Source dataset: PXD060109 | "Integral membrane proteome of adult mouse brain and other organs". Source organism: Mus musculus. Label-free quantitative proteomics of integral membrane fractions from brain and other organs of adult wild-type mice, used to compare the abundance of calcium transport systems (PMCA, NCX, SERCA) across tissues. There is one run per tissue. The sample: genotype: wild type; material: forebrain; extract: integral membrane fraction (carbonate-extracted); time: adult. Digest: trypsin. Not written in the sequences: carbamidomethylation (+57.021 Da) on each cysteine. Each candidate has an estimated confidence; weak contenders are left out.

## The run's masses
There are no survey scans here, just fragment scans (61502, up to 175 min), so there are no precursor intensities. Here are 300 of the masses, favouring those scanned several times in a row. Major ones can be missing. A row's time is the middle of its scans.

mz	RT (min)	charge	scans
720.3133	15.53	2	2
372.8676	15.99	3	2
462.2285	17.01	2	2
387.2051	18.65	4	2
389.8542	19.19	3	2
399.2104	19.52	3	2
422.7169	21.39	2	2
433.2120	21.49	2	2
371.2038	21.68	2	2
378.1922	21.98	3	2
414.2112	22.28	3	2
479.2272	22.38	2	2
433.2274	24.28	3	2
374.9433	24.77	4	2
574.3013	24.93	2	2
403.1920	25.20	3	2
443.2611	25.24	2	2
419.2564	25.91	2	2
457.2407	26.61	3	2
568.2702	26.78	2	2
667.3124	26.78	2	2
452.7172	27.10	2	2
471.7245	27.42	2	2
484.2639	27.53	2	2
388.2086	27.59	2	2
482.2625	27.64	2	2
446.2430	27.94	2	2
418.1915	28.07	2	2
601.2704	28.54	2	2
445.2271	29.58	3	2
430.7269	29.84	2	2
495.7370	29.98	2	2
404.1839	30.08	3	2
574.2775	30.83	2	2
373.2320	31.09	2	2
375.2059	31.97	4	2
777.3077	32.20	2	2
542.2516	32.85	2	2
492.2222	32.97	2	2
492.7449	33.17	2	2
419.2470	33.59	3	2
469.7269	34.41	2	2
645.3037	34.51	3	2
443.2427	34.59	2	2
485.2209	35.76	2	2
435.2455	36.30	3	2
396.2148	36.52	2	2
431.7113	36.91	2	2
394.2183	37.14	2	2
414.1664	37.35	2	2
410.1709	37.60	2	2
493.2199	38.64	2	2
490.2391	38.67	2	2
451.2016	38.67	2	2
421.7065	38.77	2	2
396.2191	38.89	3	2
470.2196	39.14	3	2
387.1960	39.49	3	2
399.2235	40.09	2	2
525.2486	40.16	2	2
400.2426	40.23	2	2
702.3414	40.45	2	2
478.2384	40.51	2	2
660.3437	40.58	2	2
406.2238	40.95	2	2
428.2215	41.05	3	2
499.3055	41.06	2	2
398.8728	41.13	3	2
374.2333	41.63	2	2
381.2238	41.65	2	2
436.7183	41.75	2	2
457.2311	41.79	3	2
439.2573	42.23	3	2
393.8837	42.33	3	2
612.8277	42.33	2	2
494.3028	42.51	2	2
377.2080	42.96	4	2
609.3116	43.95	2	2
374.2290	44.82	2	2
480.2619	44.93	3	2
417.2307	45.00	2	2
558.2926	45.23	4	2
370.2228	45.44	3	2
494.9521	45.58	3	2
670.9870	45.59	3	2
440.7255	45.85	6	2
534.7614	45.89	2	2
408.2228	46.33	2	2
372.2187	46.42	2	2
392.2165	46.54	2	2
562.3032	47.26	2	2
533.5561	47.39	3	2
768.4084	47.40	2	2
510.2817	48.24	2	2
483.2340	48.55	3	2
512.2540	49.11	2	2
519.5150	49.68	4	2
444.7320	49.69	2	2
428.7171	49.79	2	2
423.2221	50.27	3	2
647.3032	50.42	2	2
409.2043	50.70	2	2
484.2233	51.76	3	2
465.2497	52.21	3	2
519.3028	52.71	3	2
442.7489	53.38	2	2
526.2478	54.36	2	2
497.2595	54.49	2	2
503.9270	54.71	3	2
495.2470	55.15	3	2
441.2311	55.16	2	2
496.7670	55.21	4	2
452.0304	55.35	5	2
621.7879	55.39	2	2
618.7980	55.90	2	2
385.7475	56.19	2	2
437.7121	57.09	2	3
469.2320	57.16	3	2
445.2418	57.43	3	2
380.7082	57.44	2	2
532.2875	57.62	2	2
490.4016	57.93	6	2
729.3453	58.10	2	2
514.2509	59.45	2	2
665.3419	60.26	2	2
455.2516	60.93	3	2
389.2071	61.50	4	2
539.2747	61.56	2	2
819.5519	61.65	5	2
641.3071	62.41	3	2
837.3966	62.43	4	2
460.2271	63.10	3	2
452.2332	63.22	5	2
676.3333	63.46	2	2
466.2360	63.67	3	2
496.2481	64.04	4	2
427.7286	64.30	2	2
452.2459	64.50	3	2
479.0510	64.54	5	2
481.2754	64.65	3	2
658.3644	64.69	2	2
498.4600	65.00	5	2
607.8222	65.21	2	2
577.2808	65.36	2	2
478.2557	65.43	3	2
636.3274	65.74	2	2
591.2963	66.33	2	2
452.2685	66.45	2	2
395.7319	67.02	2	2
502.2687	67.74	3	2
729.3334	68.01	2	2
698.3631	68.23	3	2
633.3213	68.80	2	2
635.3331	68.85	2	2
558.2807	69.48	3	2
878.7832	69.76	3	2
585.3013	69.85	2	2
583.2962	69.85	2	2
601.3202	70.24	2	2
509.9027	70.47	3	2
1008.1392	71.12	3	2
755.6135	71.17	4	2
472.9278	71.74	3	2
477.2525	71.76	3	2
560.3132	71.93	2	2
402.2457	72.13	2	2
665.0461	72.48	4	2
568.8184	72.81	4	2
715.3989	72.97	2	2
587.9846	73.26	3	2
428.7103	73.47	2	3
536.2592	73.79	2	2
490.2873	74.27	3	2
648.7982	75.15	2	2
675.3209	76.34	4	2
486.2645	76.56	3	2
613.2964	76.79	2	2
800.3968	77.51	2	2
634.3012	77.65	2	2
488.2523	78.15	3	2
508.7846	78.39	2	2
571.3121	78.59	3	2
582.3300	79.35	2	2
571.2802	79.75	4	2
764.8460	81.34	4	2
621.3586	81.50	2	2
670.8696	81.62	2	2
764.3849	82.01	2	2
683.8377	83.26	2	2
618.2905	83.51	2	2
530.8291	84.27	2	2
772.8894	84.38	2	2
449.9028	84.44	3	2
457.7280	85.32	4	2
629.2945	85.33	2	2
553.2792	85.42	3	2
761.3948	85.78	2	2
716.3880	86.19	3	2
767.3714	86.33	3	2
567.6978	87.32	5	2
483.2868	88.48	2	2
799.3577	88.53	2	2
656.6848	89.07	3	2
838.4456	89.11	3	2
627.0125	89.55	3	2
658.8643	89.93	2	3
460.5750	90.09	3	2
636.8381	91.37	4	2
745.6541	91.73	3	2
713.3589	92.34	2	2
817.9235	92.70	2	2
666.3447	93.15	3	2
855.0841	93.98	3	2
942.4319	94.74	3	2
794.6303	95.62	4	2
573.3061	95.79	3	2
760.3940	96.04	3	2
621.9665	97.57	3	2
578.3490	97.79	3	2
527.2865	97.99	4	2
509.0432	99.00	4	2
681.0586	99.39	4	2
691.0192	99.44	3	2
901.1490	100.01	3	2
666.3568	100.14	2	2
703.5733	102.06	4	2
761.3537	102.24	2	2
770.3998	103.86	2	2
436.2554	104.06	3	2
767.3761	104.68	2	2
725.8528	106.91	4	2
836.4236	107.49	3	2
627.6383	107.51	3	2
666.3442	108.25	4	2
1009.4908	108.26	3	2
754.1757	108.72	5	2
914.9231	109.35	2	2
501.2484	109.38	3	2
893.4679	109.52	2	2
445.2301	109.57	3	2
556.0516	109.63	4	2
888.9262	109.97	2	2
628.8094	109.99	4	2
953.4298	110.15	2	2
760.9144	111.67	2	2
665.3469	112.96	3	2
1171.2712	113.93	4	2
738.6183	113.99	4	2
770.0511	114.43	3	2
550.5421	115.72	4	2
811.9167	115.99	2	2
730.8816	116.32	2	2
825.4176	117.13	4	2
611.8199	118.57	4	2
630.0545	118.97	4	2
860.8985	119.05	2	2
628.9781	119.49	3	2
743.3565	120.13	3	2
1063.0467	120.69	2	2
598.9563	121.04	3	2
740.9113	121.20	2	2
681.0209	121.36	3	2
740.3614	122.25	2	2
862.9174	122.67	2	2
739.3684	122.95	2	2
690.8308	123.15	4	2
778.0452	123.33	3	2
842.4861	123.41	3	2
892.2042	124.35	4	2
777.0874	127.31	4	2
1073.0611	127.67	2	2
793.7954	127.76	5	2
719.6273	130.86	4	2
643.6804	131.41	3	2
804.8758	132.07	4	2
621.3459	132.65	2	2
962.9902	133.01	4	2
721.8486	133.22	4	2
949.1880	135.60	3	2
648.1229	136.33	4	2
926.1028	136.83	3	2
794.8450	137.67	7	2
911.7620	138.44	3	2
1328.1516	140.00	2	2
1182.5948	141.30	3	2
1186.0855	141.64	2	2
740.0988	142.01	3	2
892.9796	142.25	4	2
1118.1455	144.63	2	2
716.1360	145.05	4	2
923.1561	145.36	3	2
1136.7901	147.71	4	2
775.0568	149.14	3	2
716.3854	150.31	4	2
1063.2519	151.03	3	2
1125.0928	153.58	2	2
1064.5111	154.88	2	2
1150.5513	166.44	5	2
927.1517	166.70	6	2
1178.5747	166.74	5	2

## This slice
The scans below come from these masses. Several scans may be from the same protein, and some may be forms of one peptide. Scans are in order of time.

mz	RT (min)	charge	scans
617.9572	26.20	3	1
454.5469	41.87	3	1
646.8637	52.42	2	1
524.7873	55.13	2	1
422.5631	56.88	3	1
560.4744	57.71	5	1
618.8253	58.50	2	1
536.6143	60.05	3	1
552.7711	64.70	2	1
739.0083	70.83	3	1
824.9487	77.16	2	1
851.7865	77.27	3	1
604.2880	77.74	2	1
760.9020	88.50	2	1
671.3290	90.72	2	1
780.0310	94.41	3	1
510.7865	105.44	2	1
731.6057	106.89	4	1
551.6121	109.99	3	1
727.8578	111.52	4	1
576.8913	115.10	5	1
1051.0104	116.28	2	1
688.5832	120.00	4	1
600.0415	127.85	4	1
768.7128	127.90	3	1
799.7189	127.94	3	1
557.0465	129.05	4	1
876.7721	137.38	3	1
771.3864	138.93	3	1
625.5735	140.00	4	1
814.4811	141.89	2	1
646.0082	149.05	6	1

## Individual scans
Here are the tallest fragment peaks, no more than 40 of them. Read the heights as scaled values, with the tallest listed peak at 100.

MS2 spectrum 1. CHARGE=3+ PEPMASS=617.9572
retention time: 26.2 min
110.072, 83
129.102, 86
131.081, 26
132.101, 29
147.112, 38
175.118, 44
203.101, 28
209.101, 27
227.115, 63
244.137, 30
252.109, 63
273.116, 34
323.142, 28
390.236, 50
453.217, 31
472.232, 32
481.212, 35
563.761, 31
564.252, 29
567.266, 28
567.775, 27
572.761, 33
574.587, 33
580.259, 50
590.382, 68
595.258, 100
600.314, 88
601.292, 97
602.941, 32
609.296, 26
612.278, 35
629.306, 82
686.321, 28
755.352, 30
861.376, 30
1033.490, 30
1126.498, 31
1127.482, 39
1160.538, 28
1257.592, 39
ID: ASNAHNPPSDRDKESNI
Estimated confidence: 90%
Competing matches: none close
Source protein: Monocarboxylate transporter 2 (Slc16a7, O70451)
Assignments: imm H at 110.072; a2 at 131.081; y1 at 132.101; b3 at 273.116; NAH internal at 323.142; a5 at 453.217; b5 at 481.212; b6 at 595.258; precursor-NH3^3+ at 612.278; y11^2+ at 629.306; y12^2+ at 686.321; y10 at 1160.538; y11 at 1257.592

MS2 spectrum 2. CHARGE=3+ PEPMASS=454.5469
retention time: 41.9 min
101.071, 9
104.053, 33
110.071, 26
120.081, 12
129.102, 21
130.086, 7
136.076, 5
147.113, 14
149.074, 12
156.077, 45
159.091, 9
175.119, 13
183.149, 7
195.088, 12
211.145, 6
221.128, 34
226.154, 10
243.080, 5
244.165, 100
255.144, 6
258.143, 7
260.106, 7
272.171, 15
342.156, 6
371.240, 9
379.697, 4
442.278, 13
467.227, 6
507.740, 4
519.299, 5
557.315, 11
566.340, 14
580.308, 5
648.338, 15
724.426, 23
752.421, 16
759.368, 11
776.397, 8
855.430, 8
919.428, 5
ID: TFGHNTM[Oxidation]DAVPR
Estimated confidence: 99%
Competing matches: none close
Source protein: Solute carrier family 12 member 2 (Slc12a2, P55012)
Assignments: imm M at 104.053; imm H at 110.071; imm F at 120.081; y1 at 175.119; a2 at 221.128; y2-NH3 at 255.144; y2 at 272.171; FGH internal at 342.156; y3 at 371.240; y4 at 442.278; y8-CH4SO at 855.430; y8 at 919.428

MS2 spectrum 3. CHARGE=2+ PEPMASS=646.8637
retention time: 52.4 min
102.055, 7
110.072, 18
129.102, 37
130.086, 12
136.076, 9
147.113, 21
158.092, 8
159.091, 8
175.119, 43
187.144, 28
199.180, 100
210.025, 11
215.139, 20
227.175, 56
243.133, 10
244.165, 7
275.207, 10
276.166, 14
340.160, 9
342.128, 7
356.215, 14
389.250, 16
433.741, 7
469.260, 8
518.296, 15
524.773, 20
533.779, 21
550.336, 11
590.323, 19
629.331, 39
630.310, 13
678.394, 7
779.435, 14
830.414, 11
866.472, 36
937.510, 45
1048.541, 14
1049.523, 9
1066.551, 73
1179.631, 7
ID: LLEASTQFQKK
Estimated confidence: 99%
Competing matches: none close
Source protein: Solute carrier family 12 member 2 (Slc12a2, P55012)
Assignments: imm E at 102.055; y1-H2O at 129.102; y1-NH3 at 130.086; y1 at 147.113; a2 at 199.180; LE-CO internal at 215.139; b2 at 227.175; LE internal at 243.133; y2 at 275.207; b3 at 356.215; y7^2+ at 433.741; y8^2+ at 469.260; y9-H2O^2+ at 524.773; y9^2+ at 533.779; y4 at 550.336; y10^2+ at 590.323; y5 at 678.394; y6 at 779.435; y7 at 866.472; y8 at 937.510; y9-H2O at 1048.541; y9-NH3 at 1049.523; y9 at 1066.551; y10 at 1179.631

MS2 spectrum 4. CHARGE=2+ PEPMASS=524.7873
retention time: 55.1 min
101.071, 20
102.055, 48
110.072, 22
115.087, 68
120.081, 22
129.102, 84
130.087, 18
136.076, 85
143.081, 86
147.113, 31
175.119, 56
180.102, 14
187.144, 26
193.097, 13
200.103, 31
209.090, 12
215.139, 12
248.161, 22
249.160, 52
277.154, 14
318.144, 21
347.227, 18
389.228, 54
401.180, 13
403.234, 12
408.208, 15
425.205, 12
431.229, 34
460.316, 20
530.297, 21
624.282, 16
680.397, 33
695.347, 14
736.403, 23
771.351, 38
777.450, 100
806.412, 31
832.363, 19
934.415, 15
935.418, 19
ID: AAEPGYLVTK
Estimated confidence: 99%
Competing matches: none close
Source protein: Pcdhgb7 protein (Pcdhgb7, Q6NXY6) (or a close relative)
Assignments: imm E at 102.055; a2 at 115.087; y1-H2O at 129.102; y1-NH3 at 130.087; imm Y at 136.076; b2 at 143.081; y1 at 147.113; y2 at 248.161; YL-CO internal at 249.160; YL internal at 277.154; PGY internal at 318.144; y3 at 347.227; y7^2+ at 389.228; PGYL internal at 431.229; y4 at 460.316; PGYLV internal at 530.297; y6 at 680.397; y7 at 777.450

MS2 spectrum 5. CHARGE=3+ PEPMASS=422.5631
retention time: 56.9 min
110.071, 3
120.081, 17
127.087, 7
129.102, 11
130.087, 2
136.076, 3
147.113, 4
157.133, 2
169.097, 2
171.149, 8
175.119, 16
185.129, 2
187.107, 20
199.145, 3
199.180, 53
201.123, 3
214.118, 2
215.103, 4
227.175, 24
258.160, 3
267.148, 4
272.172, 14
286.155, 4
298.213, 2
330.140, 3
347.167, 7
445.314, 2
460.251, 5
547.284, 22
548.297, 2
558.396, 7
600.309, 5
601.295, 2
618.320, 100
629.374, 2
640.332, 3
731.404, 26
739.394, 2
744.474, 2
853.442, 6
ID: DVVVNVDYSKK
Estimated confidence: 90%
Competing matches: none close
Source protein: Solute carrier family 12 member 2 (Slc12a2, P55012)
Assignments: y1-H2O at 129.102; y1-NH3 at 130.087; imm Y at 136.076; y1 at 147.113; a2 at 187.107; b2 at 215.103; y5 at 640.332; y6 at 739.394; y7 at 853.442

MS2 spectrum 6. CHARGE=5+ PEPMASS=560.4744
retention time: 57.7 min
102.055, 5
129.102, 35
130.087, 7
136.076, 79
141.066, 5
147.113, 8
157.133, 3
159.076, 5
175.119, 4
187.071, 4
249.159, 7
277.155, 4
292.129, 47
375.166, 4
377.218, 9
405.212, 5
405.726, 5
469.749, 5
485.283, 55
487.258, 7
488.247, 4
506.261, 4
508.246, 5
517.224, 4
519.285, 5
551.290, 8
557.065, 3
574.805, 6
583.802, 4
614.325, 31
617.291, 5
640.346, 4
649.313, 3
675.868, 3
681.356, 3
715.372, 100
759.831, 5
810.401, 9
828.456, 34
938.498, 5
ID: none found

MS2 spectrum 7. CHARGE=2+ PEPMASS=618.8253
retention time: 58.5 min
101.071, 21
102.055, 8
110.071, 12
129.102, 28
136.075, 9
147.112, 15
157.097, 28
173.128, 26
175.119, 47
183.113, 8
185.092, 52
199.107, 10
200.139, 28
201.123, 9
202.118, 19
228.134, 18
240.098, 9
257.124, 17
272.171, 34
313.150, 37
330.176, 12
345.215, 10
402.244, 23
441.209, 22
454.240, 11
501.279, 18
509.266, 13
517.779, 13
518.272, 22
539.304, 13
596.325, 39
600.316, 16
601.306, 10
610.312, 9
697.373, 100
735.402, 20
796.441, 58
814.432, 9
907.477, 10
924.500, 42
ID: [Formyl]-GVQQVTGHGGLR
Estimated confidence: 85%
Competing matches: none close
Source protein: NADH dehydrogenase [ubiquinone] 1 alpha subcomplex subunit 12 (Ndufa12, Q7TMF3)
Assignments: imm Q at 101.071; imm H at 110.071; a2 at 157.097; VT-CO internal at 173.128; y1 at 175.119; VT-H2O internal at 183.113; b2 at 185.092; VQ-CO internal at 200.139; VT internal at 201.123; VQ internal at 228.134; QQ internal at 257.124; b3 at 313.150; y4 at 402.244; b4 at 441.209; y9-NH3^2+ at 454.240; y10-H2O^2+ at 517.779; y10-NH3^2+ at 518.272; y5 at 539.304; y6 at 596.325; precursor-NH3^2+ at 610.312; y7 at 697.373; y8 at 796.441; y9-NH3 at 907.477; y9 at 924.500

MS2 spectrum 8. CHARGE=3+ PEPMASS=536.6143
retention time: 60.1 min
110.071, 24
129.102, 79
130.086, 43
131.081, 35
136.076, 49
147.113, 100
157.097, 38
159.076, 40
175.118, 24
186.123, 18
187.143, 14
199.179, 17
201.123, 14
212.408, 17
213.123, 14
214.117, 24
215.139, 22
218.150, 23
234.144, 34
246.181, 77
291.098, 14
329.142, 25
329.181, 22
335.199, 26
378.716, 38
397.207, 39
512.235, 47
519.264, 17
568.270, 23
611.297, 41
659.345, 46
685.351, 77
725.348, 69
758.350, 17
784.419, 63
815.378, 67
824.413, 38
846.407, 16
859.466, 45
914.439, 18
ID: SPGTKDVVVNVDYSK
Estimated confidence: 99%
Competing matches: none close
Source protein: Solute carrier family 12 member 2 (Slc12a2, P55012)
Assignments: y1-H2O at 129.102; y1-NH3 at 130.086; GT-CO internal at 131.081; imm Y at 136.076; y1 at 147.113; a2 at 157.097; GT internal at 159.076; a3 at 214.117; y2 at 234.144; NVD internal at 329.142; y3 at 397.207; y4 at 512.235; b6-H2O at 568.270; y5 at 611.297; b7 at 685.351; y6 at 725.348; b8 at 784.419; y7 at 824.413

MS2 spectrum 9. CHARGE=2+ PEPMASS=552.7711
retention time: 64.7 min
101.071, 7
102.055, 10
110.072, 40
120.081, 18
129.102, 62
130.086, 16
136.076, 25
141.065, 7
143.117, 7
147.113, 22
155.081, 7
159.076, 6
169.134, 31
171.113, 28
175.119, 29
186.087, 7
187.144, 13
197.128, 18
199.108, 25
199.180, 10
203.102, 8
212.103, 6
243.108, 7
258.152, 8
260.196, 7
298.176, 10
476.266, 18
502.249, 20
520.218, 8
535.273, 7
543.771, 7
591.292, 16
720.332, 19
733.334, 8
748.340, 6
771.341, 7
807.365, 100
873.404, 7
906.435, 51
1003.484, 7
ID: TPVSEDMLGR
Estimated confidence: 99%
Competing matches: none close
Source protein: V-type proton ATPase subunit B, brain isoform (Atp6v1b2, P62814) (or a close relative)
Assignments: imm E at 102.055; PV-CO internal at 169.134; a2 at 171.113; y1 at 175.119; PV internal at 197.128; b2 at 199.108; b3 at 298.176; y4 at 476.266; y9^2+ at 502.249; precursor-H2O^2+ at 543.771; y5 at 591.292; y6 at 720.332; y7 at 807.365; b8 at 873.404; y8 at 906.435; y9 at 1003.484

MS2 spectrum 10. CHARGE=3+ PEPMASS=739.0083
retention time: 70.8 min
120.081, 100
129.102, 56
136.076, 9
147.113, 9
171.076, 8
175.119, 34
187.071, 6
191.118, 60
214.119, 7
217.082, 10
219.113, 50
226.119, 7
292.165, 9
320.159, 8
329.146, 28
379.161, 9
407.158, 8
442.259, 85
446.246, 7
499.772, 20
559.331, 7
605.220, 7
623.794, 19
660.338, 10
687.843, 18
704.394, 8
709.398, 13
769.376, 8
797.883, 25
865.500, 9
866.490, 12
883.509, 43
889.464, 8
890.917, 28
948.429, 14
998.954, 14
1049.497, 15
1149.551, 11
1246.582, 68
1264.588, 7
ID: unassigned

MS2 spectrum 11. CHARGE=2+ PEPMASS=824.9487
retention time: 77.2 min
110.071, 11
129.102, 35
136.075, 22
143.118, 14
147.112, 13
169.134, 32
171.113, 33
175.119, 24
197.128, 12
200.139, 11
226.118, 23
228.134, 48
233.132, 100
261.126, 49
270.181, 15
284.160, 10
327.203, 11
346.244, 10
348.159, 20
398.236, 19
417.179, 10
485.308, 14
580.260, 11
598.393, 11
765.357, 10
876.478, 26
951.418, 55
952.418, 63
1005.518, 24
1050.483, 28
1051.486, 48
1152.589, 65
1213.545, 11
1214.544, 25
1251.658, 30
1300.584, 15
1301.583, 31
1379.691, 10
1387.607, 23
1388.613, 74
ID: AVVQVFEGTSGIDAKK
Estimated confidence: 99%
Competing matches: none close
Source protein: V-type proton ATPase subunit B, brain isoform (Atp6v1b2, P62814)
Assignments: y1-H2O at 129.102; a2 at 143.118; y1 at 147.112; b2 at 171.113; b3 at 270.181; VVQ internal at 327.203; y3 at 346.244; b4 at 398.236; y9 at 876.478; y10 at 1005.518; y11 at 1152.589; y12 at 1251.658
Apparently also in the isolation window: M[Oxidation]ISSYVGENAEFER, 2+, precursor 824.37. Ions: y1 at 175.119; b2 at 261.126; b3 at 348.159; y8 at 951.418; y9 at 1050.483; y10 at 1213.545; y11 at 1300.584; y12 at 1387.607

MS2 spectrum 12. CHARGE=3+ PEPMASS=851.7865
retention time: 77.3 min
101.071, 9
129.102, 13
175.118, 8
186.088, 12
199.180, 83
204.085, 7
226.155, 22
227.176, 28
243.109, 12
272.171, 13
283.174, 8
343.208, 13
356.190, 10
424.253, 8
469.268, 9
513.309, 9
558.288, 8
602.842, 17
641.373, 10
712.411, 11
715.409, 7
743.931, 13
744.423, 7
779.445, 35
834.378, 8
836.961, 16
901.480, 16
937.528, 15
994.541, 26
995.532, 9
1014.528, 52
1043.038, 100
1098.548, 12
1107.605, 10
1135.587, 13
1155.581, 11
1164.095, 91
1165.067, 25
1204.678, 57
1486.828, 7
ID: LLGGQGPEEDAGPKPLGPQAQAVAPR
Estimated confidence: 99%
Competing matches: none close
Source protein: A-type potassium channel modulatory protein DPP6 (Dpp6, E9PWX1)
Assignments: imm Q at 101.071; y1 at 175.118; GQ internal at 186.088; a2 at 199.180; PK internal at 226.155; b2 at 227.176; GGQ internal at 243.109; y2 at 272.171; GPK internal at 283.174; y3 at 343.208; LGGQ internal at 356.190; b5 at 469.268; y5 at 513.309; y12^2+ at 602.842; y6 at 641.373; y7 at 712.411; y14^2+ at 715.409; y15^2+ at 743.931; y16^2+ at 779.445; y17^2+ at 836.961; y18^2+ at 901.480; y9 at 937.528; y10 at 994.541; y20^2+ at 1014.528; y21^2+ at 1043.038; y22-NH3^2+ at 1098.548; y23^2+ at 1135.587; y24-NH3^2+ at 1155.581; y24^2+ at 1164.095; y12 at 1204.678; y15 at 1486.828

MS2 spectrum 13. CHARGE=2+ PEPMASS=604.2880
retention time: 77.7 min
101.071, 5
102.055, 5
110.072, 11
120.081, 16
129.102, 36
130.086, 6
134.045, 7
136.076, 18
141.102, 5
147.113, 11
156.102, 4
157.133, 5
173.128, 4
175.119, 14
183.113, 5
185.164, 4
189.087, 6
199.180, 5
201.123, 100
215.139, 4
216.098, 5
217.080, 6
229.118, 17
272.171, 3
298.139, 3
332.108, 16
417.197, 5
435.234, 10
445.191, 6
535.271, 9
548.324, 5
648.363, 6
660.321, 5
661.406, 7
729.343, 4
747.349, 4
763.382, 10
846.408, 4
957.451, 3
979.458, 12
ID: DISEDLKSSVD
Estimated confidence: 99%
Competing matches: none close
Source protein: Transmembrane protein 245 (Tmem245, B1AZA5)
Assignments: imm E at 102.055; y1 at 134.045; SE-CO internal at 189.087; a2 at 201.123; SE internal at 217.080; b2 at 229.118; b3-H2O at 298.139; SED internal at 332.108; a4 at 417.197; b4 at 445.191; y5 at 535.271; y7 at 763.382; b9-H2O at 957.451; y9 at 979.458

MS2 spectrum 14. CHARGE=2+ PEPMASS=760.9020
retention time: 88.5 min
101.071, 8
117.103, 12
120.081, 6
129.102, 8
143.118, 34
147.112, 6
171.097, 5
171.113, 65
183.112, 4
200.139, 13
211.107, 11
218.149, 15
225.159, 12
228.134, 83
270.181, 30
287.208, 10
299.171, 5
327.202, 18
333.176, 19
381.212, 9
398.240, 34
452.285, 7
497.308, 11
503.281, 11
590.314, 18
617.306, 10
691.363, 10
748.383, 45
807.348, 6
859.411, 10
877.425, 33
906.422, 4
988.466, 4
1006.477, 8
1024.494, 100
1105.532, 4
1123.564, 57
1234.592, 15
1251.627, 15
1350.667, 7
Relative to scan 11, the neutral mass is about 128.09 Da lighter. Shared peaks include that scan's b2, b3, b4 and y1. Moved by the same mass: scan 11's y3 to 218.149 (y2 here), y9 to 748.383 (y8 here), y10 to 877.425 (y9 here), y11 to 1024.494 (y10 here), y12 to 1123.564 (y11 here).
ID: AVVQVFEGTSGIDAK
Estimated confidence: 99%
Competing matches: none close
Source protein: V-type proton ATPase subunit B, brain isoform (Atp6v1b2, P62814)
Assignments: imm Q at 101.071; imm F at 120.081; y1-H2O at 129.102; a2 at 143.118; y1 at 147.112; b2 at 171.113; y2-H2O at 200.139; y2 at 218.149; VQ internal at 228.134; b3 at 270.181; VVQ internal at 327.202; y3 at 333.176; b4-NH3 at 381.212; b4 at 398.240; b5 at 497.308; y5 at 503.281; y6 at 590.314; y12-H2O^2+ at 617.306; y7 at 691.363; y8 at 748.383; y9-H2O at 859.411; y9 at 877.425; y10-H2O at 1006.477; y10 at 1024.494; y11 at 1123.564; y12-NH3 at 1234.592; y12 at 1251.627

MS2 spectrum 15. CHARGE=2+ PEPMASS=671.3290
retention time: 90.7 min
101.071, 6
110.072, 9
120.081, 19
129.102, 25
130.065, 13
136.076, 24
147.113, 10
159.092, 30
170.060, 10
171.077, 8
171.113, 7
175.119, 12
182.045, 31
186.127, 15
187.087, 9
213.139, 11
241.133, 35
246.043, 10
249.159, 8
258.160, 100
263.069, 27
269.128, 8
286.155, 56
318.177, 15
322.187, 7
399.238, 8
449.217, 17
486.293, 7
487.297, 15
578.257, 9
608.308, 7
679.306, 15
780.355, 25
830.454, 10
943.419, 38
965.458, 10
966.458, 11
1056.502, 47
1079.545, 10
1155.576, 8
ID: WVIYTTEMNGK
Estimated confidence: 99%
Competing matches: none close
Source protein: NADH dehydrogenase [ubiquinone] 1 alpha subcomplex subunit 12 (Ndufa12, Q7TMF3)
Assignments: y1-H2O at 129.102; imm Y at 136.076; y1 at 147.113; imm W at 159.092; a2 at 258.160; b2 at 286.155; y3 at 318.177; b3 at 399.238; y4 at 449.217; y5 at 578.257; y6 at 679.306; y7 at 780.355; y8 at 943.419; y9 at 1056.502; y10 at 1155.576

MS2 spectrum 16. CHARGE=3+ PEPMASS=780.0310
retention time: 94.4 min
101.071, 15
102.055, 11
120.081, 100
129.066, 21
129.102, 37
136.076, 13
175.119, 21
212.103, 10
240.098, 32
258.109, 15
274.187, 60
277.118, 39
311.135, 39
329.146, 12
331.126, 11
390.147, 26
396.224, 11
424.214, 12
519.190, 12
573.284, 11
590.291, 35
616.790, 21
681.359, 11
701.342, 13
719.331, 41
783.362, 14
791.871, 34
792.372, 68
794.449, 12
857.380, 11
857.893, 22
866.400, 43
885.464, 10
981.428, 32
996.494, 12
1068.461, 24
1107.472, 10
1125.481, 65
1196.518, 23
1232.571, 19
ID: EQALKELSDQAGSDFENSDVR
Estimated confidence: 99%
Competing matches: none close
Source protein: Heat shock 70 kDa protein 12A (Hspa12a, Q8K0U4)
Assignments: imm Q at 101.071; a1 at 102.055; imm F at 120.081; AG internal at 129.066; y1 at 175.119; b2-H2O at 240.098; b2 at 258.109; y2 at 274.187; FE internal at 277.118; b3-H2O at 311.135; b3 at 329.146; SDQ internal at 331.126; y5 at 590.291; b6-H2O at 681.359; y6 at 719.331; b7-H2O at 794.449; y7 at 866.400; y8 at 981.428; b9-H2O at 996.494; y9 at 1068.461; y10-H2O at 1107.472; y10 at 1125.481; y11 at 1196.518

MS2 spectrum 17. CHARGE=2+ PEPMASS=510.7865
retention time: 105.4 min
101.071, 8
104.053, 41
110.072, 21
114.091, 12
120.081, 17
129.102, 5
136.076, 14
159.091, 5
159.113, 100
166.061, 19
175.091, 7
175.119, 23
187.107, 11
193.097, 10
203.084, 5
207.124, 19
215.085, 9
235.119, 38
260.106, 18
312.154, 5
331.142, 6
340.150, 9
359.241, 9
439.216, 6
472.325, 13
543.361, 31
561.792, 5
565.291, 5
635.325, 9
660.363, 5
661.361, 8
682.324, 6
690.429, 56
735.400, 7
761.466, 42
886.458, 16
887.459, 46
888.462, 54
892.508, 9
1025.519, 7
ID: GAMAFALAIR
Estimated confidence: 99%
Competing matches: none close
Source protein: Sodium/hydrogen exchanger 6 (Slc9a6, A1L3P4) (or a close relative)
Assignments: a2 at 101.071; imm M at 104.053; imm F at 120.081; y1 at 175.119; b3 at 260.106; b4 at 331.142; y3 at 359.241; y4 at 472.325; y5 at 543.361; y6 at 690.429; y7 at 761.466; y8 at 892.508

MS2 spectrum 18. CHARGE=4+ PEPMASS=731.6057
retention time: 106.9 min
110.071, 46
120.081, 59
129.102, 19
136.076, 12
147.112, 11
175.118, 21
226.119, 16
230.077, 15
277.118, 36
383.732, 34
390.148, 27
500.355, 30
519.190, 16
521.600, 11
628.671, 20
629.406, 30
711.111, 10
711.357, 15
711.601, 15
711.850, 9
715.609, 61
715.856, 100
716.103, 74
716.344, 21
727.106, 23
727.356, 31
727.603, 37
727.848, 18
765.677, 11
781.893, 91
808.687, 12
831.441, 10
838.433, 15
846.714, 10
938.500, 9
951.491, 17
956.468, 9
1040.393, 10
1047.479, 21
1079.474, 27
ID: RFM[Oxidation]GNSSEDALDRELTFGDHELVIR
Estimated confidence: 90%
Competing matches: none close
Source protein: Sodium/hydrogen exchanger 6 (Slc9a6, A1L3P4)
Assignments: imm H at 110.071; imm F at 120.081; y1 at 175.118; y6^2+ at 383.732; y4 at 500.355; y16^3+ at 628.671; y5 at 629.406; precursor-CH4SO^4+ at 715.609; precursor-CH4SO^4+ M+1 at 715.856; precursor-CH4SO^4+ M+2 at 716.103; precursor-H2O^4+ at 727.106; precursor-NH3^4+ at 727.356; precursor-NH3^4+ M+1 at 727.603; precursor-NH3^4+ M+2 at 727.848; b20^3+ at 765.677; b21^3+ at 808.687; y8 at 938.500; b9 at 1040.393; b19^2+ at 1079.474

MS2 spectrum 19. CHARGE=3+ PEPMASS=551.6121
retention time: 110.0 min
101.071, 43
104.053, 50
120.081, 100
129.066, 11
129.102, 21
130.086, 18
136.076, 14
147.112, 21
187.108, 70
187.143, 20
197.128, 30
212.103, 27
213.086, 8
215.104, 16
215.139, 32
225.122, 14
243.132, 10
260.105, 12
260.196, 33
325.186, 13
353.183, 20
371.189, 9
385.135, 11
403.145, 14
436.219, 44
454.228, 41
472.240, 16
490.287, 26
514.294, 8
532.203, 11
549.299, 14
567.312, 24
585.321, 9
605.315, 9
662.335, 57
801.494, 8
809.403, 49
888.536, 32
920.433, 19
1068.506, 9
ID: EIQTIMQFGDTEIK
Estimated confidence: 99%
Competing matches: none close
Source protein: Heat shock 70 kDa protein 12A (Hspa12a, Q8K0U4)
Assignments: imm Q at 101.071; imm M at 104.053; imm F at 120.081; y1-H2O at 129.102; y1-NH3 at 130.086; y1 at 147.112; a2 at 215.139; b2-H2O at 225.122; b2 at 243.132; MQ internal at 260.105; y2 at 260.196; b3-H2O at 353.183; b3 at 371.189; GDTE internal at 403.145; b4-H2O at 454.228; b4 at 472.240; y4 at 490.287; b5-H2O at 567.312; b5 at 585.321; y5 at 605.315; y6 at 662.335; y7 at 809.403; y8-NH3 at 920.433; y9 at 1068.506

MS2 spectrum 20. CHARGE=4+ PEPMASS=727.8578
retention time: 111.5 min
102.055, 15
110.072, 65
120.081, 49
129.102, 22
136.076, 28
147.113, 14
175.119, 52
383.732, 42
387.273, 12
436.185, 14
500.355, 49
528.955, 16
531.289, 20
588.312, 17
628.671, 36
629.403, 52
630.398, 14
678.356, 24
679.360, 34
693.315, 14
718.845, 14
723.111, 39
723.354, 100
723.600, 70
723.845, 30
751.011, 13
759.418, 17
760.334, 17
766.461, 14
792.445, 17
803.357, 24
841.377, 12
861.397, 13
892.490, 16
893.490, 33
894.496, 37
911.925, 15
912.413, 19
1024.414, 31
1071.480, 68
ID: RFMGNSSEDALDRELTFGDHELVIR at M+1
Estimated confidence: 90%
Competing matches: none close
Source protein: Sodium/hydrogen exchanger 6 (Slc9a6, A1L3P4)
Assignments: imm E at 102.055; imm H at 110.072; imm F at 120.081; y1 at 175.119; y6^2+ at 383.732; y3 at 387.273; y4 at 500.355; y13^3+ at 528.955; y16^3+ at 628.671; y5 at 629.403; b6 at 693.315; precursor-H2O^4+ at 723.111; precursor-NH3^4+ at 723.354; precursor-NH3^4+ M+1 at 723.600; precursor-NH3^4+ M+2 at 723.845; y6 at 766.461; b21^3+ at 803.357; b15^2+ at 861.397; b16^2+ at 911.925; b9 at 1024.414; b19^2+ at 1071.480

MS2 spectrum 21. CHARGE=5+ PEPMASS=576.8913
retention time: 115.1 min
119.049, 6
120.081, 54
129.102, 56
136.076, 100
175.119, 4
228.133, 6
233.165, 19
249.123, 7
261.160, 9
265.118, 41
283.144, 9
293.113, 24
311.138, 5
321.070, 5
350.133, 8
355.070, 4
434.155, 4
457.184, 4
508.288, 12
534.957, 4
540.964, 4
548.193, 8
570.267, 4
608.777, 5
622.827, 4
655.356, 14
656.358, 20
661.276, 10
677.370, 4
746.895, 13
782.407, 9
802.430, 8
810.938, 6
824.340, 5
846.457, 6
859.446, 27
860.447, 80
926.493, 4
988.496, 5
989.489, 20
ID: not identified

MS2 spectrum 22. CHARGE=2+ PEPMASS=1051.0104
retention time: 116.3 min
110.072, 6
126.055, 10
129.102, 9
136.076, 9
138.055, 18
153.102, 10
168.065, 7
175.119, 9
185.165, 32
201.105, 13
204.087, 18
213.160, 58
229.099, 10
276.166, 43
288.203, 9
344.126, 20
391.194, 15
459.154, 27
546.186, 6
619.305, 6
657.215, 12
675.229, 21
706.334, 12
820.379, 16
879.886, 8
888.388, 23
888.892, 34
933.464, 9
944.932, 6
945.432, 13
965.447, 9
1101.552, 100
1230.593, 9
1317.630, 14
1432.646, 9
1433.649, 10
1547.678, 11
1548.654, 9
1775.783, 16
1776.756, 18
ID: LVLPMDDSEPALNSLDDTR
Estimated confidence: 99%
Competing matches: none close
Source protein: Sodium/hydrogen exchanger 6 (Slc9a6, A1L3P4)
Assignments: y1 at 175.119; a2 at 185.165; PM-CO internal at 201.105; b2 at 213.160; PM internal at 229.099; y2 at 276.166; PMD internal at 344.126; y3 at 391.194; PMDD internal at 459.154; PMDDS internal at 546.186; y5 at 619.305; PMDDSE internal at 675.229; y6 at 706.334; y7 at 820.379; y16-NH3^2+ at 879.886; y16^2+ at 888.388; y16^2+ M+1 at 888.892; y8 at 933.464; y17^2+ at 944.932; y17^2+ M+1 at 945.432; y10 at 1101.552; y11 at 1230.593; y12 at 1317.630; y13 at 1432.646; y13 M+1 at 1433.649; y14 at 1547.678; y16 at 1775.783

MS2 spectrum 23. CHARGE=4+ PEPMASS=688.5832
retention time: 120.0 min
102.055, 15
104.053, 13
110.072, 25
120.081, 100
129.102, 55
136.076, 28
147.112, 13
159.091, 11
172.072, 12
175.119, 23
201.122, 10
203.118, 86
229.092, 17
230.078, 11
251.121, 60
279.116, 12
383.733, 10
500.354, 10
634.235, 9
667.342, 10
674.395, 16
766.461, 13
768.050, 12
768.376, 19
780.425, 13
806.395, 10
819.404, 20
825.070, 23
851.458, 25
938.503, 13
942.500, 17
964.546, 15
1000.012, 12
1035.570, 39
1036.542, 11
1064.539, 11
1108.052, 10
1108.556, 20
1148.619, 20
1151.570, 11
Relative to scan 18, this peptide measures about 172.09 Da lighter. The peaks in common include scan 18's y1, y4, y6^2+ and y8.
ID: FMGNSSEDALDRELTFGDHELVIR
Estimated confidence: 90%
Competing matches: none close
Source protein: Sodium/hydrogen exchanger 6 (Slc9a6, A1L3P4)
Assignments: imm E at 102.055; imm M at 104.053; imm H at 110.072; imm F at 120.081; GN internal at 172.072; y1 at 175.119; a2 at 251.121; b2 at 279.116; y6^2+ at 383.733; y4 at 500.354; y6 at 766.461; y20^3+ at 768.050; y22^3+ at 825.070; y8 at 938.503; y16^2+ at 942.500; y17^2+ at 1000.012; y18^2+ at 1064.539; y19^2+ at 1108.052; y19^2+ M+1 at 1108.556; y20^2+ at 1151.570

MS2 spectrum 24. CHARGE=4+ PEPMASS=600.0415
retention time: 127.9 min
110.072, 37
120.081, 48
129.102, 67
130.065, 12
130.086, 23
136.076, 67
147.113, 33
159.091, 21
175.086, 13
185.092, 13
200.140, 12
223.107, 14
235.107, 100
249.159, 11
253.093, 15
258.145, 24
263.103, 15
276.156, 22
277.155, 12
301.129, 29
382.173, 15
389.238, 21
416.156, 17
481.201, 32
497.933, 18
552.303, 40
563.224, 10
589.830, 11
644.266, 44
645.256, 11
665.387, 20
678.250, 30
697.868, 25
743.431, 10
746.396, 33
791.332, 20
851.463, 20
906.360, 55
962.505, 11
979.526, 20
ID: DFYHDLDPSEAKQWLYLEK
Estimated confidence: 99%
Competing matches: none close
Source protein: Heat shock 70 kDa protein 12A (Hspa12a, Q8K0U4)
Assignments: imm H at 110.072; imm F at 120.081; y1-H2O at 129.102; y1-NH3 at 130.086; imm Y at 136.076; y1 at 147.113; imm W at 159.091; PS internal at 185.092; AK internal at 200.140; a2 at 235.107; LY-CO internal at 249.159; HD internal at 253.093; y2-H2O at 258.145; b2 at 263.103; y2 at 276.156; LY internal at 277.155; YH internal at 301.129; y3 at 389.238; YHD internal at 416.156; HDLD internal at 481.201; y12^3+ at 497.933; y4 at 552.303; b4 at 563.224; y9^2+ at 589.830; y5 at 665.387; b5 at 678.250; y11^2+ at 697.868; y12^2+ at 746.396; b6 at 791.332; y6 at 851.463; b7 at 906.360; y7-NH3 at 962.505; y7 at 979.526

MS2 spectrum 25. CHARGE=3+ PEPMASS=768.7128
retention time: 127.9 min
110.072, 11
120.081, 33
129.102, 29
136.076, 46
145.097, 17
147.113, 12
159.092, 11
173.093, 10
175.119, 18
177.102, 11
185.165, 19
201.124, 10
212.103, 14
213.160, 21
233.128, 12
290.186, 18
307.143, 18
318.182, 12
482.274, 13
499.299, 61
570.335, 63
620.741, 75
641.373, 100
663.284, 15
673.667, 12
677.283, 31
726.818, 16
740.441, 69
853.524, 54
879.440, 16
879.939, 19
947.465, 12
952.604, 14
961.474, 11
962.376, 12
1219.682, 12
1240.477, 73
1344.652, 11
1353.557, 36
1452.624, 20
ID: ATGGPYGSLGVDYEFEKLLCK
Estimated confidence: 90%
Competing matches: none close
Source protein: Heat shock 70 kDa protein 12A (Hspa12a, Q8K0U4)
Assignments: imm F at 120.081; y1-H2O at 129.102; imm Y at 136.076; a2 at 145.097; y1 at 147.113; b2 at 173.093; b3-H2O at 212.103; y2 at 307.143; y15^2+ at 879.440; y15^2+ M+1 at 879.939; y10 at 1344.652

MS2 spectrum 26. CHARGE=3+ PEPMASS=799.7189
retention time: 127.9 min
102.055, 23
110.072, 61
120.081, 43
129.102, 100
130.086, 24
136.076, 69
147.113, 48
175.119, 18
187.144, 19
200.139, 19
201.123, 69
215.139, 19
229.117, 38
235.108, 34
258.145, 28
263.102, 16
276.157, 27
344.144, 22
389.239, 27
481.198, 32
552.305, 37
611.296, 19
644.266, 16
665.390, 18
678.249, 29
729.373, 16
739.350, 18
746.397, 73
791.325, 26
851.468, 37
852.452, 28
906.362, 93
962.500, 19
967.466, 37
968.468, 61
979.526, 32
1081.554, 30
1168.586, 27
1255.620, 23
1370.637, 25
Same neutral mass as scan 24, at another charge and at about the same time. Shared peaks include scan 24's y1, y2, y3, y4, y5, y6, y7 and y12^2+.
ID: DFYHDLDPSEAKQWLYLEK
Estimated confidence: 99%
Competing matches: none close
Source protein: Heat shock 70 kDa protein 12A (Hspa12a, Q8K0U4)
Assignments: imm E at 102.055; imm H at 110.072; imm F at 120.081; y1-H2O at 129.102; y1-NH3 at 130.086; imm Y at 136.076; y1 at 147.113; AK internal at 200.139; DL-CO internal at 201.123; DL internal at 229.117; a2 at 235.108; y2-H2O at 258.145; b2 at 263.102; y2 at 276.157; DLD internal at 344.144; y3 at 389.239; y4 at 552.305; y5 at 665.390; b5 at 678.249; y12^2+ at 746.397; b6 at 791.325; y6 at 851.468; b7 at 906.362; y7-NH3 at 962.500; y7 at 979.526

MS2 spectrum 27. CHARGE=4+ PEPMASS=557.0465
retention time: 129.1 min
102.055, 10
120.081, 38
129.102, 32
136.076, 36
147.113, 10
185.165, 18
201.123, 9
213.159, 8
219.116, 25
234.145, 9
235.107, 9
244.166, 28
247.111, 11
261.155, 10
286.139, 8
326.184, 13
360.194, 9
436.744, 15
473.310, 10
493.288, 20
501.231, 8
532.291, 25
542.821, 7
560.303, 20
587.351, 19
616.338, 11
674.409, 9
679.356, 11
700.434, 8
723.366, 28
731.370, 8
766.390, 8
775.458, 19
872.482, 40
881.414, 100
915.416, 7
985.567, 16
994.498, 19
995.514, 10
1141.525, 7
ID: FRIDFSDIM[Oxidation]VLGDINTKPK
Estimated confidence: 99%
Competing matches: none close
Source protein: Solute carrier family 12 member 2 (Slc12a2, P55012)
Assignments: imm F at 120.081; y1-H2O at 129.102; y1 at 147.113; VL-CO internal at 185.165; VL internal at 213.159; M[Oxidation]V-CO internal at 219.116; FS internal at 235.107; y2 at 244.166; M[Oxidation]V internal at 247.111; LGD internal at 286.139; IM[Oxidation]V internal at 360.194; y8^2+ at 436.744; y4 at 473.310; y9^2+ at 493.288; b4 at 532.291; y10^2+ at 542.821; y5 at 587.351; y11^2+ at 616.338; b5 at 679.356; y6 at 700.434; b6 at 766.390; y8 at 872.482; b7 at 881.414; y9 at 985.567; b8 at 994.498; b9 at 1141.525

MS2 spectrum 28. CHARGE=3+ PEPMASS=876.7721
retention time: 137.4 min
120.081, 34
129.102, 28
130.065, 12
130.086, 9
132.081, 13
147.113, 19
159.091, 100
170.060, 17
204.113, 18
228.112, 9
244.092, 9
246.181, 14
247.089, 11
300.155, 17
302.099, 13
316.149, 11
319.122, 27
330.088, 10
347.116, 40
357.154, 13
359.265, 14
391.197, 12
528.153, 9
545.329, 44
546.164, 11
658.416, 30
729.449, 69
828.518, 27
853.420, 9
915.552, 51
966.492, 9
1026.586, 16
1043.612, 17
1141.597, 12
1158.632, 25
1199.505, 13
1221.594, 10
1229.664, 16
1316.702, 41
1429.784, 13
ID: WCTDVFDKFISADQSVALGELVK
Estimated confidence: 99%
Competing matches: none close
Source protein: Heat shock 70 kDa protein 12A (Hspa12a, Q8K0U4)
Assignments: imm F at 120.081; y1-H2O at 129.102; y1-NH3 at 130.086; y1 at 147.113; imm W at 159.091; DQ internal at 244.092; y2 at 246.181; LGE internal at 300.155; TDV internal at 316.149; a2 at 319.122; b2 at 347.116; y3 at 359.265; FDK internal at 391.197; y5 at 545.329; y6 at 658.416; y7 at 729.449; y8 at 828.518; y9 at 915.552; y10-NH3 at 1026.586; y10 at 1043.612; y21^2+ at 1141.597; y11 at 1158.632; b9 at 1199.505; y12 at 1229.664; y13 at 1316.702; y14 at 1429.784

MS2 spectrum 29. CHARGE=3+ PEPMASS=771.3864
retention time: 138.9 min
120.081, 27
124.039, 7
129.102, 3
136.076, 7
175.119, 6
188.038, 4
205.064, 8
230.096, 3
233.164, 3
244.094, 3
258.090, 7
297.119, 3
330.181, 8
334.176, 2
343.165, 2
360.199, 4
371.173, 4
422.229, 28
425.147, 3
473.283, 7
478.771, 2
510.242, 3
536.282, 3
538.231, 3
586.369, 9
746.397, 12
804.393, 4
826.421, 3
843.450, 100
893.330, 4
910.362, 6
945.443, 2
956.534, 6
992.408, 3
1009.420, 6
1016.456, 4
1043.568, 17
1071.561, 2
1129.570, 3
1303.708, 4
ID: GM[Oxidation]YGIENEVFLSLPCILNAR
Estimated confidence: 99%
Competing matches: none close
Source protein: L-lactate dehydrogenase B chain (Ldhb, P16125)
Assignments: imm F at 120.081; imm Y at 136.076; y1 at 175.119; b2 at 205.064; PC-CO internal at 230.096; EN internal at 244.094; PC internal at 258.090; YGI internal at 334.176; y3 at 360.199; LPC internal at 371.173; y7^2+ at 422.229; b4 at 425.147; y4 at 473.283; y8^2+ at 478.771; b5 at 538.231; y5 at 586.369; y6 at 746.397; y7-NH3 at 826.421; y7 at 843.450; b8-NH3 at 893.330; b8 at 910.362; y8 at 956.534; b9-NH3 at 992.408; b9 at 1009.420; y9 at 1043.568; y11 at 1303.708

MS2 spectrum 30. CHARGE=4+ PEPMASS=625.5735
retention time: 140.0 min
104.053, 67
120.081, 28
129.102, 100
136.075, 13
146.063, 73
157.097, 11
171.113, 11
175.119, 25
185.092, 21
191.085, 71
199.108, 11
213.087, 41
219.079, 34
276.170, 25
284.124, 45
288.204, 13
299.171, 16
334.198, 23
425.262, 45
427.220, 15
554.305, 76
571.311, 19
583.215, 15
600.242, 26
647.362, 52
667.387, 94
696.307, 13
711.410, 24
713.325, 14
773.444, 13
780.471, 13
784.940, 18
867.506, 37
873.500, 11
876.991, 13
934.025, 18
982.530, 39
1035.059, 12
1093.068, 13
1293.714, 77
ID: MSPDAMNALFKPTIDSIIEHLR
Estimated confidence: 99%
Competing matches: none close
Source protein: Heat shock 70 kDa protein 12A (Hspa12a, Q8K0U4)
Assignments: imm M at 104.053; imm F at 120.081; SP-CO internal at 157.097; PT-CO internal at 171.113; y1 at 175.119; SP internal at 185.092; a2 at 191.085; PT internal at 199.108; PD internal at 213.087; b2 at 219.079; FK internal at 276.170; PDA internal at 284.124; y2 at 288.204; NAL internal at 299.171; y5^2+ at 334.198; y3 at 425.262; PTID internal at 427.220; y4 at 554.305; PDAMNA internal at 600.242; y11^2+ at 647.362; y5 at 667.387; y12^2+ at 711.410; y6 at 780.471; y13^2+ at 784.940; y7 at 867.506; y16^2+ at 934.025; y8 at 982.530; y18^2+ at 1035.059; y11 at 1293.714

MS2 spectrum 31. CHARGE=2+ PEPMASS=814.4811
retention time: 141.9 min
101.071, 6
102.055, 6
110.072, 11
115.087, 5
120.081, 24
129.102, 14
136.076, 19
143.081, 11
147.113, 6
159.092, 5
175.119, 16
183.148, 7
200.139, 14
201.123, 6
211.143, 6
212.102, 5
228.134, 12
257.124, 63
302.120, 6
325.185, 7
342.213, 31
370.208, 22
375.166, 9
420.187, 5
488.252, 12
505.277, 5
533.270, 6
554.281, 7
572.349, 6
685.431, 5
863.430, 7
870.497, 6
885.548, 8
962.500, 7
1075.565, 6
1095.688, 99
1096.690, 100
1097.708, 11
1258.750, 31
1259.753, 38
ID: AANIYPLSLLLNLGR
Estimated confidence: 99%
Competing matches: none close
Source protein: Sodium/hydrogen exchanger 6 (Slc9a6, A1L3P4)
Assignments: a2 at 115.087; imm Y at 136.076; b2 at 143.081; y1 at 175.119; PL-CO internal at 183.148; NI-CO internal at 200.139; LS internal at 201.123; PL internal at 211.143; NI internal at 228.134; b3 at 257.124; a4 at 342.213; b4 at 370.208; NIYP internal at 488.252; a5 at 505.277; b5 at 533.270; y5 at 572.349; y6 at 685.431; y8 at 885.548; y10 at 1095.688; y10 M+1 at 1096.690; y11 at 1258.750; y11 M+1 at 1259.753

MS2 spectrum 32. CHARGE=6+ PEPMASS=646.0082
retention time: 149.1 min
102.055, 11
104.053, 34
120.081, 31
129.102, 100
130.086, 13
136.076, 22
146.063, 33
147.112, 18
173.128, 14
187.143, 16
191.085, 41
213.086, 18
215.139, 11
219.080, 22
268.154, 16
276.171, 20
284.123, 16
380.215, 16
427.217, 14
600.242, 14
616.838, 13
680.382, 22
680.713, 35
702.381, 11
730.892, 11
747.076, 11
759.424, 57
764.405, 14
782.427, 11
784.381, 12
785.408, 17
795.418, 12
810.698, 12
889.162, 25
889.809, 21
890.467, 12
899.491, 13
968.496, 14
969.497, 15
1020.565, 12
ID: MSPDAMNALFKPTIDSIIEHLRDLFQKPEVSTVK
Estimated confidence: 60%
Competing matches: none close
Source protein: Heat shock 70 kDa protein 12A (Hspa12a, Q8K0U4), if the peptide is right
Assignments: imm E at 102.055; imm M at 104.053; imm F at 120.081; y1-H2O at 129.102; y1-NH3 at 130.086; y1 at 147.112; a2 at 191.085; b2 at 219.080; PDA internal at 284.123; y7^2+ at 380.215; PTID internal at 427.217; PDAMNA internal at 600.242; y17^3+ at 680.382; y17^3+ M+1 at 680.713; y19^3+ at 747.076; y7 at 759.424; y23^3+ at 889.162

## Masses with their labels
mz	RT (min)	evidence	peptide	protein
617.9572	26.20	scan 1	ASNAHNPPSDRDKESNI	Slc16a7
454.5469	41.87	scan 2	TFGHNTM[Oxidation]DAVPR	Slc12a2
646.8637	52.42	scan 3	LLEASTQFQKK	Slc12a2
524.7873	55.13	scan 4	AAEPGYLVTK	Pcdhgb7 (or a close relative)
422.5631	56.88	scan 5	DVVVNVDYSKK	Slc12a2
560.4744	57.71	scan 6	unknown	-
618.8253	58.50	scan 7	[Formyl]-GVQQVTGHGGLR	Ndufa12
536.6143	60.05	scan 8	SPGTKDVVVNVDYSK	Slc12a2
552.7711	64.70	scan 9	TPVSEDMLGR	Atp6v1b2 (or a close relative)
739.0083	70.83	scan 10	unknown	-
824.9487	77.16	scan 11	AVVQVFEGTSGIDAKK	Atp6v1b2
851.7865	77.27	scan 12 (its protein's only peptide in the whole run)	LLGGQGPEEDAGPKPLGPQAQAVAPR	Dpp6 (rests on one peptide)
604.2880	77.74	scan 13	DISEDLKSSVD	Tmem245
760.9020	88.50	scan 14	AVVQVFEGTSGIDAK	Atp6v1b2
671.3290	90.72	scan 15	WVIYTTEMNGK	Ndufa12
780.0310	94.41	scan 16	EQALKELSDQAGSDFENSDVR	Hspa12a
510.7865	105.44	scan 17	GAMAFALAIR	Slc9a6 (or a close relative)
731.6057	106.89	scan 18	RFM[Oxidation]GNSSEDALDRELTFGDHELVIR	Slc9a6
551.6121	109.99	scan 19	EIQTIMQFGDTEIK	Hspa12a
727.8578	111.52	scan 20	RFMGNSSEDALDRELTFGDHELVIR at M+1	Slc9a6
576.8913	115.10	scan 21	unknown	-
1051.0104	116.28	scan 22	LVLPMDDSEPALNSLDDTR	Slc9a6
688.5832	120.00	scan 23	FMGNSSEDALDRELTFGDHELVIR	Slc9a6
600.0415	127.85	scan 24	DFYHDLDPSEAKQWLYLEK	Hspa12a
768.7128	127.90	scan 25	ATGGPYGSLGVDYEFEKLLCK	Hspa12a
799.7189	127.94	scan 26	DFYHDLDPSEAKQWLYLEK	Hspa12a
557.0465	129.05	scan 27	FRIDFSDIM[Oxidation]VLGDINTKPK	Slc12a2
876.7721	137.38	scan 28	WCTDVFDKFISADQSVALGELVK	Hspa12a
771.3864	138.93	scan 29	GM[Oxidation]YGIENEVFLSLPCILNAR	Ldhb
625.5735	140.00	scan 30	MSPDAMNALFKPTIDSIIEHLR	Hspa12a
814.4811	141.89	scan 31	AANIYPLSLLLNLGR	Slc9a6
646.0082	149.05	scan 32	MSPDAMNALFKPTIDSIIEHLRDLFQKPEVSTVK (uncertain)	Hspa12a, if the peptide is right

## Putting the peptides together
- Scans 2, 3, 5, 8 and 27: 5 peptides of Solute carrier family 12 member 2 (Slc12a2, P55012). These scans cover residues 205-216, 937-952, 1001-1011 and 1072-1090 of its 1205 residues.
- Scans 7 and 15: 2 peptides of NADH dehydrogenase [ubiquinone] 1 alpha subcomplex subunit 12 (Ndufa12, Q7TMF3). These scans cover residues 10-21 and 61-71 of its 145 residues.
- Scans 9, 11 and 14: 3 peptides of V-type proton ATPase subunit B, brain isoform (Atp6v1b2, P62814). These scans cover residues 94-109 and 121-130 of its 511 residues. 1 of the peptides could also come from a close relative.
- Scans 16, 19, 24, 25, 26, 28 and 30: 6 peptides of Heat shock 70 kDa protein 12A (Hspa12a, Q8K0U4). These scans cover residues 120-138, 178-198, 341-361, 443-464, 563-585 and 641-654 of its 675 residues. Scan 32 may belong here too.
- Scans 17, 18, 20, 22, 23 and 31: 5 peptides of Sodium/hydrogen exchanger 6 (Slc9a6, A1L3P4). These scans cover residues 459-473, 492-501, 652-676 and 680-698 of its 702 residues. 1 of the peptides could also come from a close relative.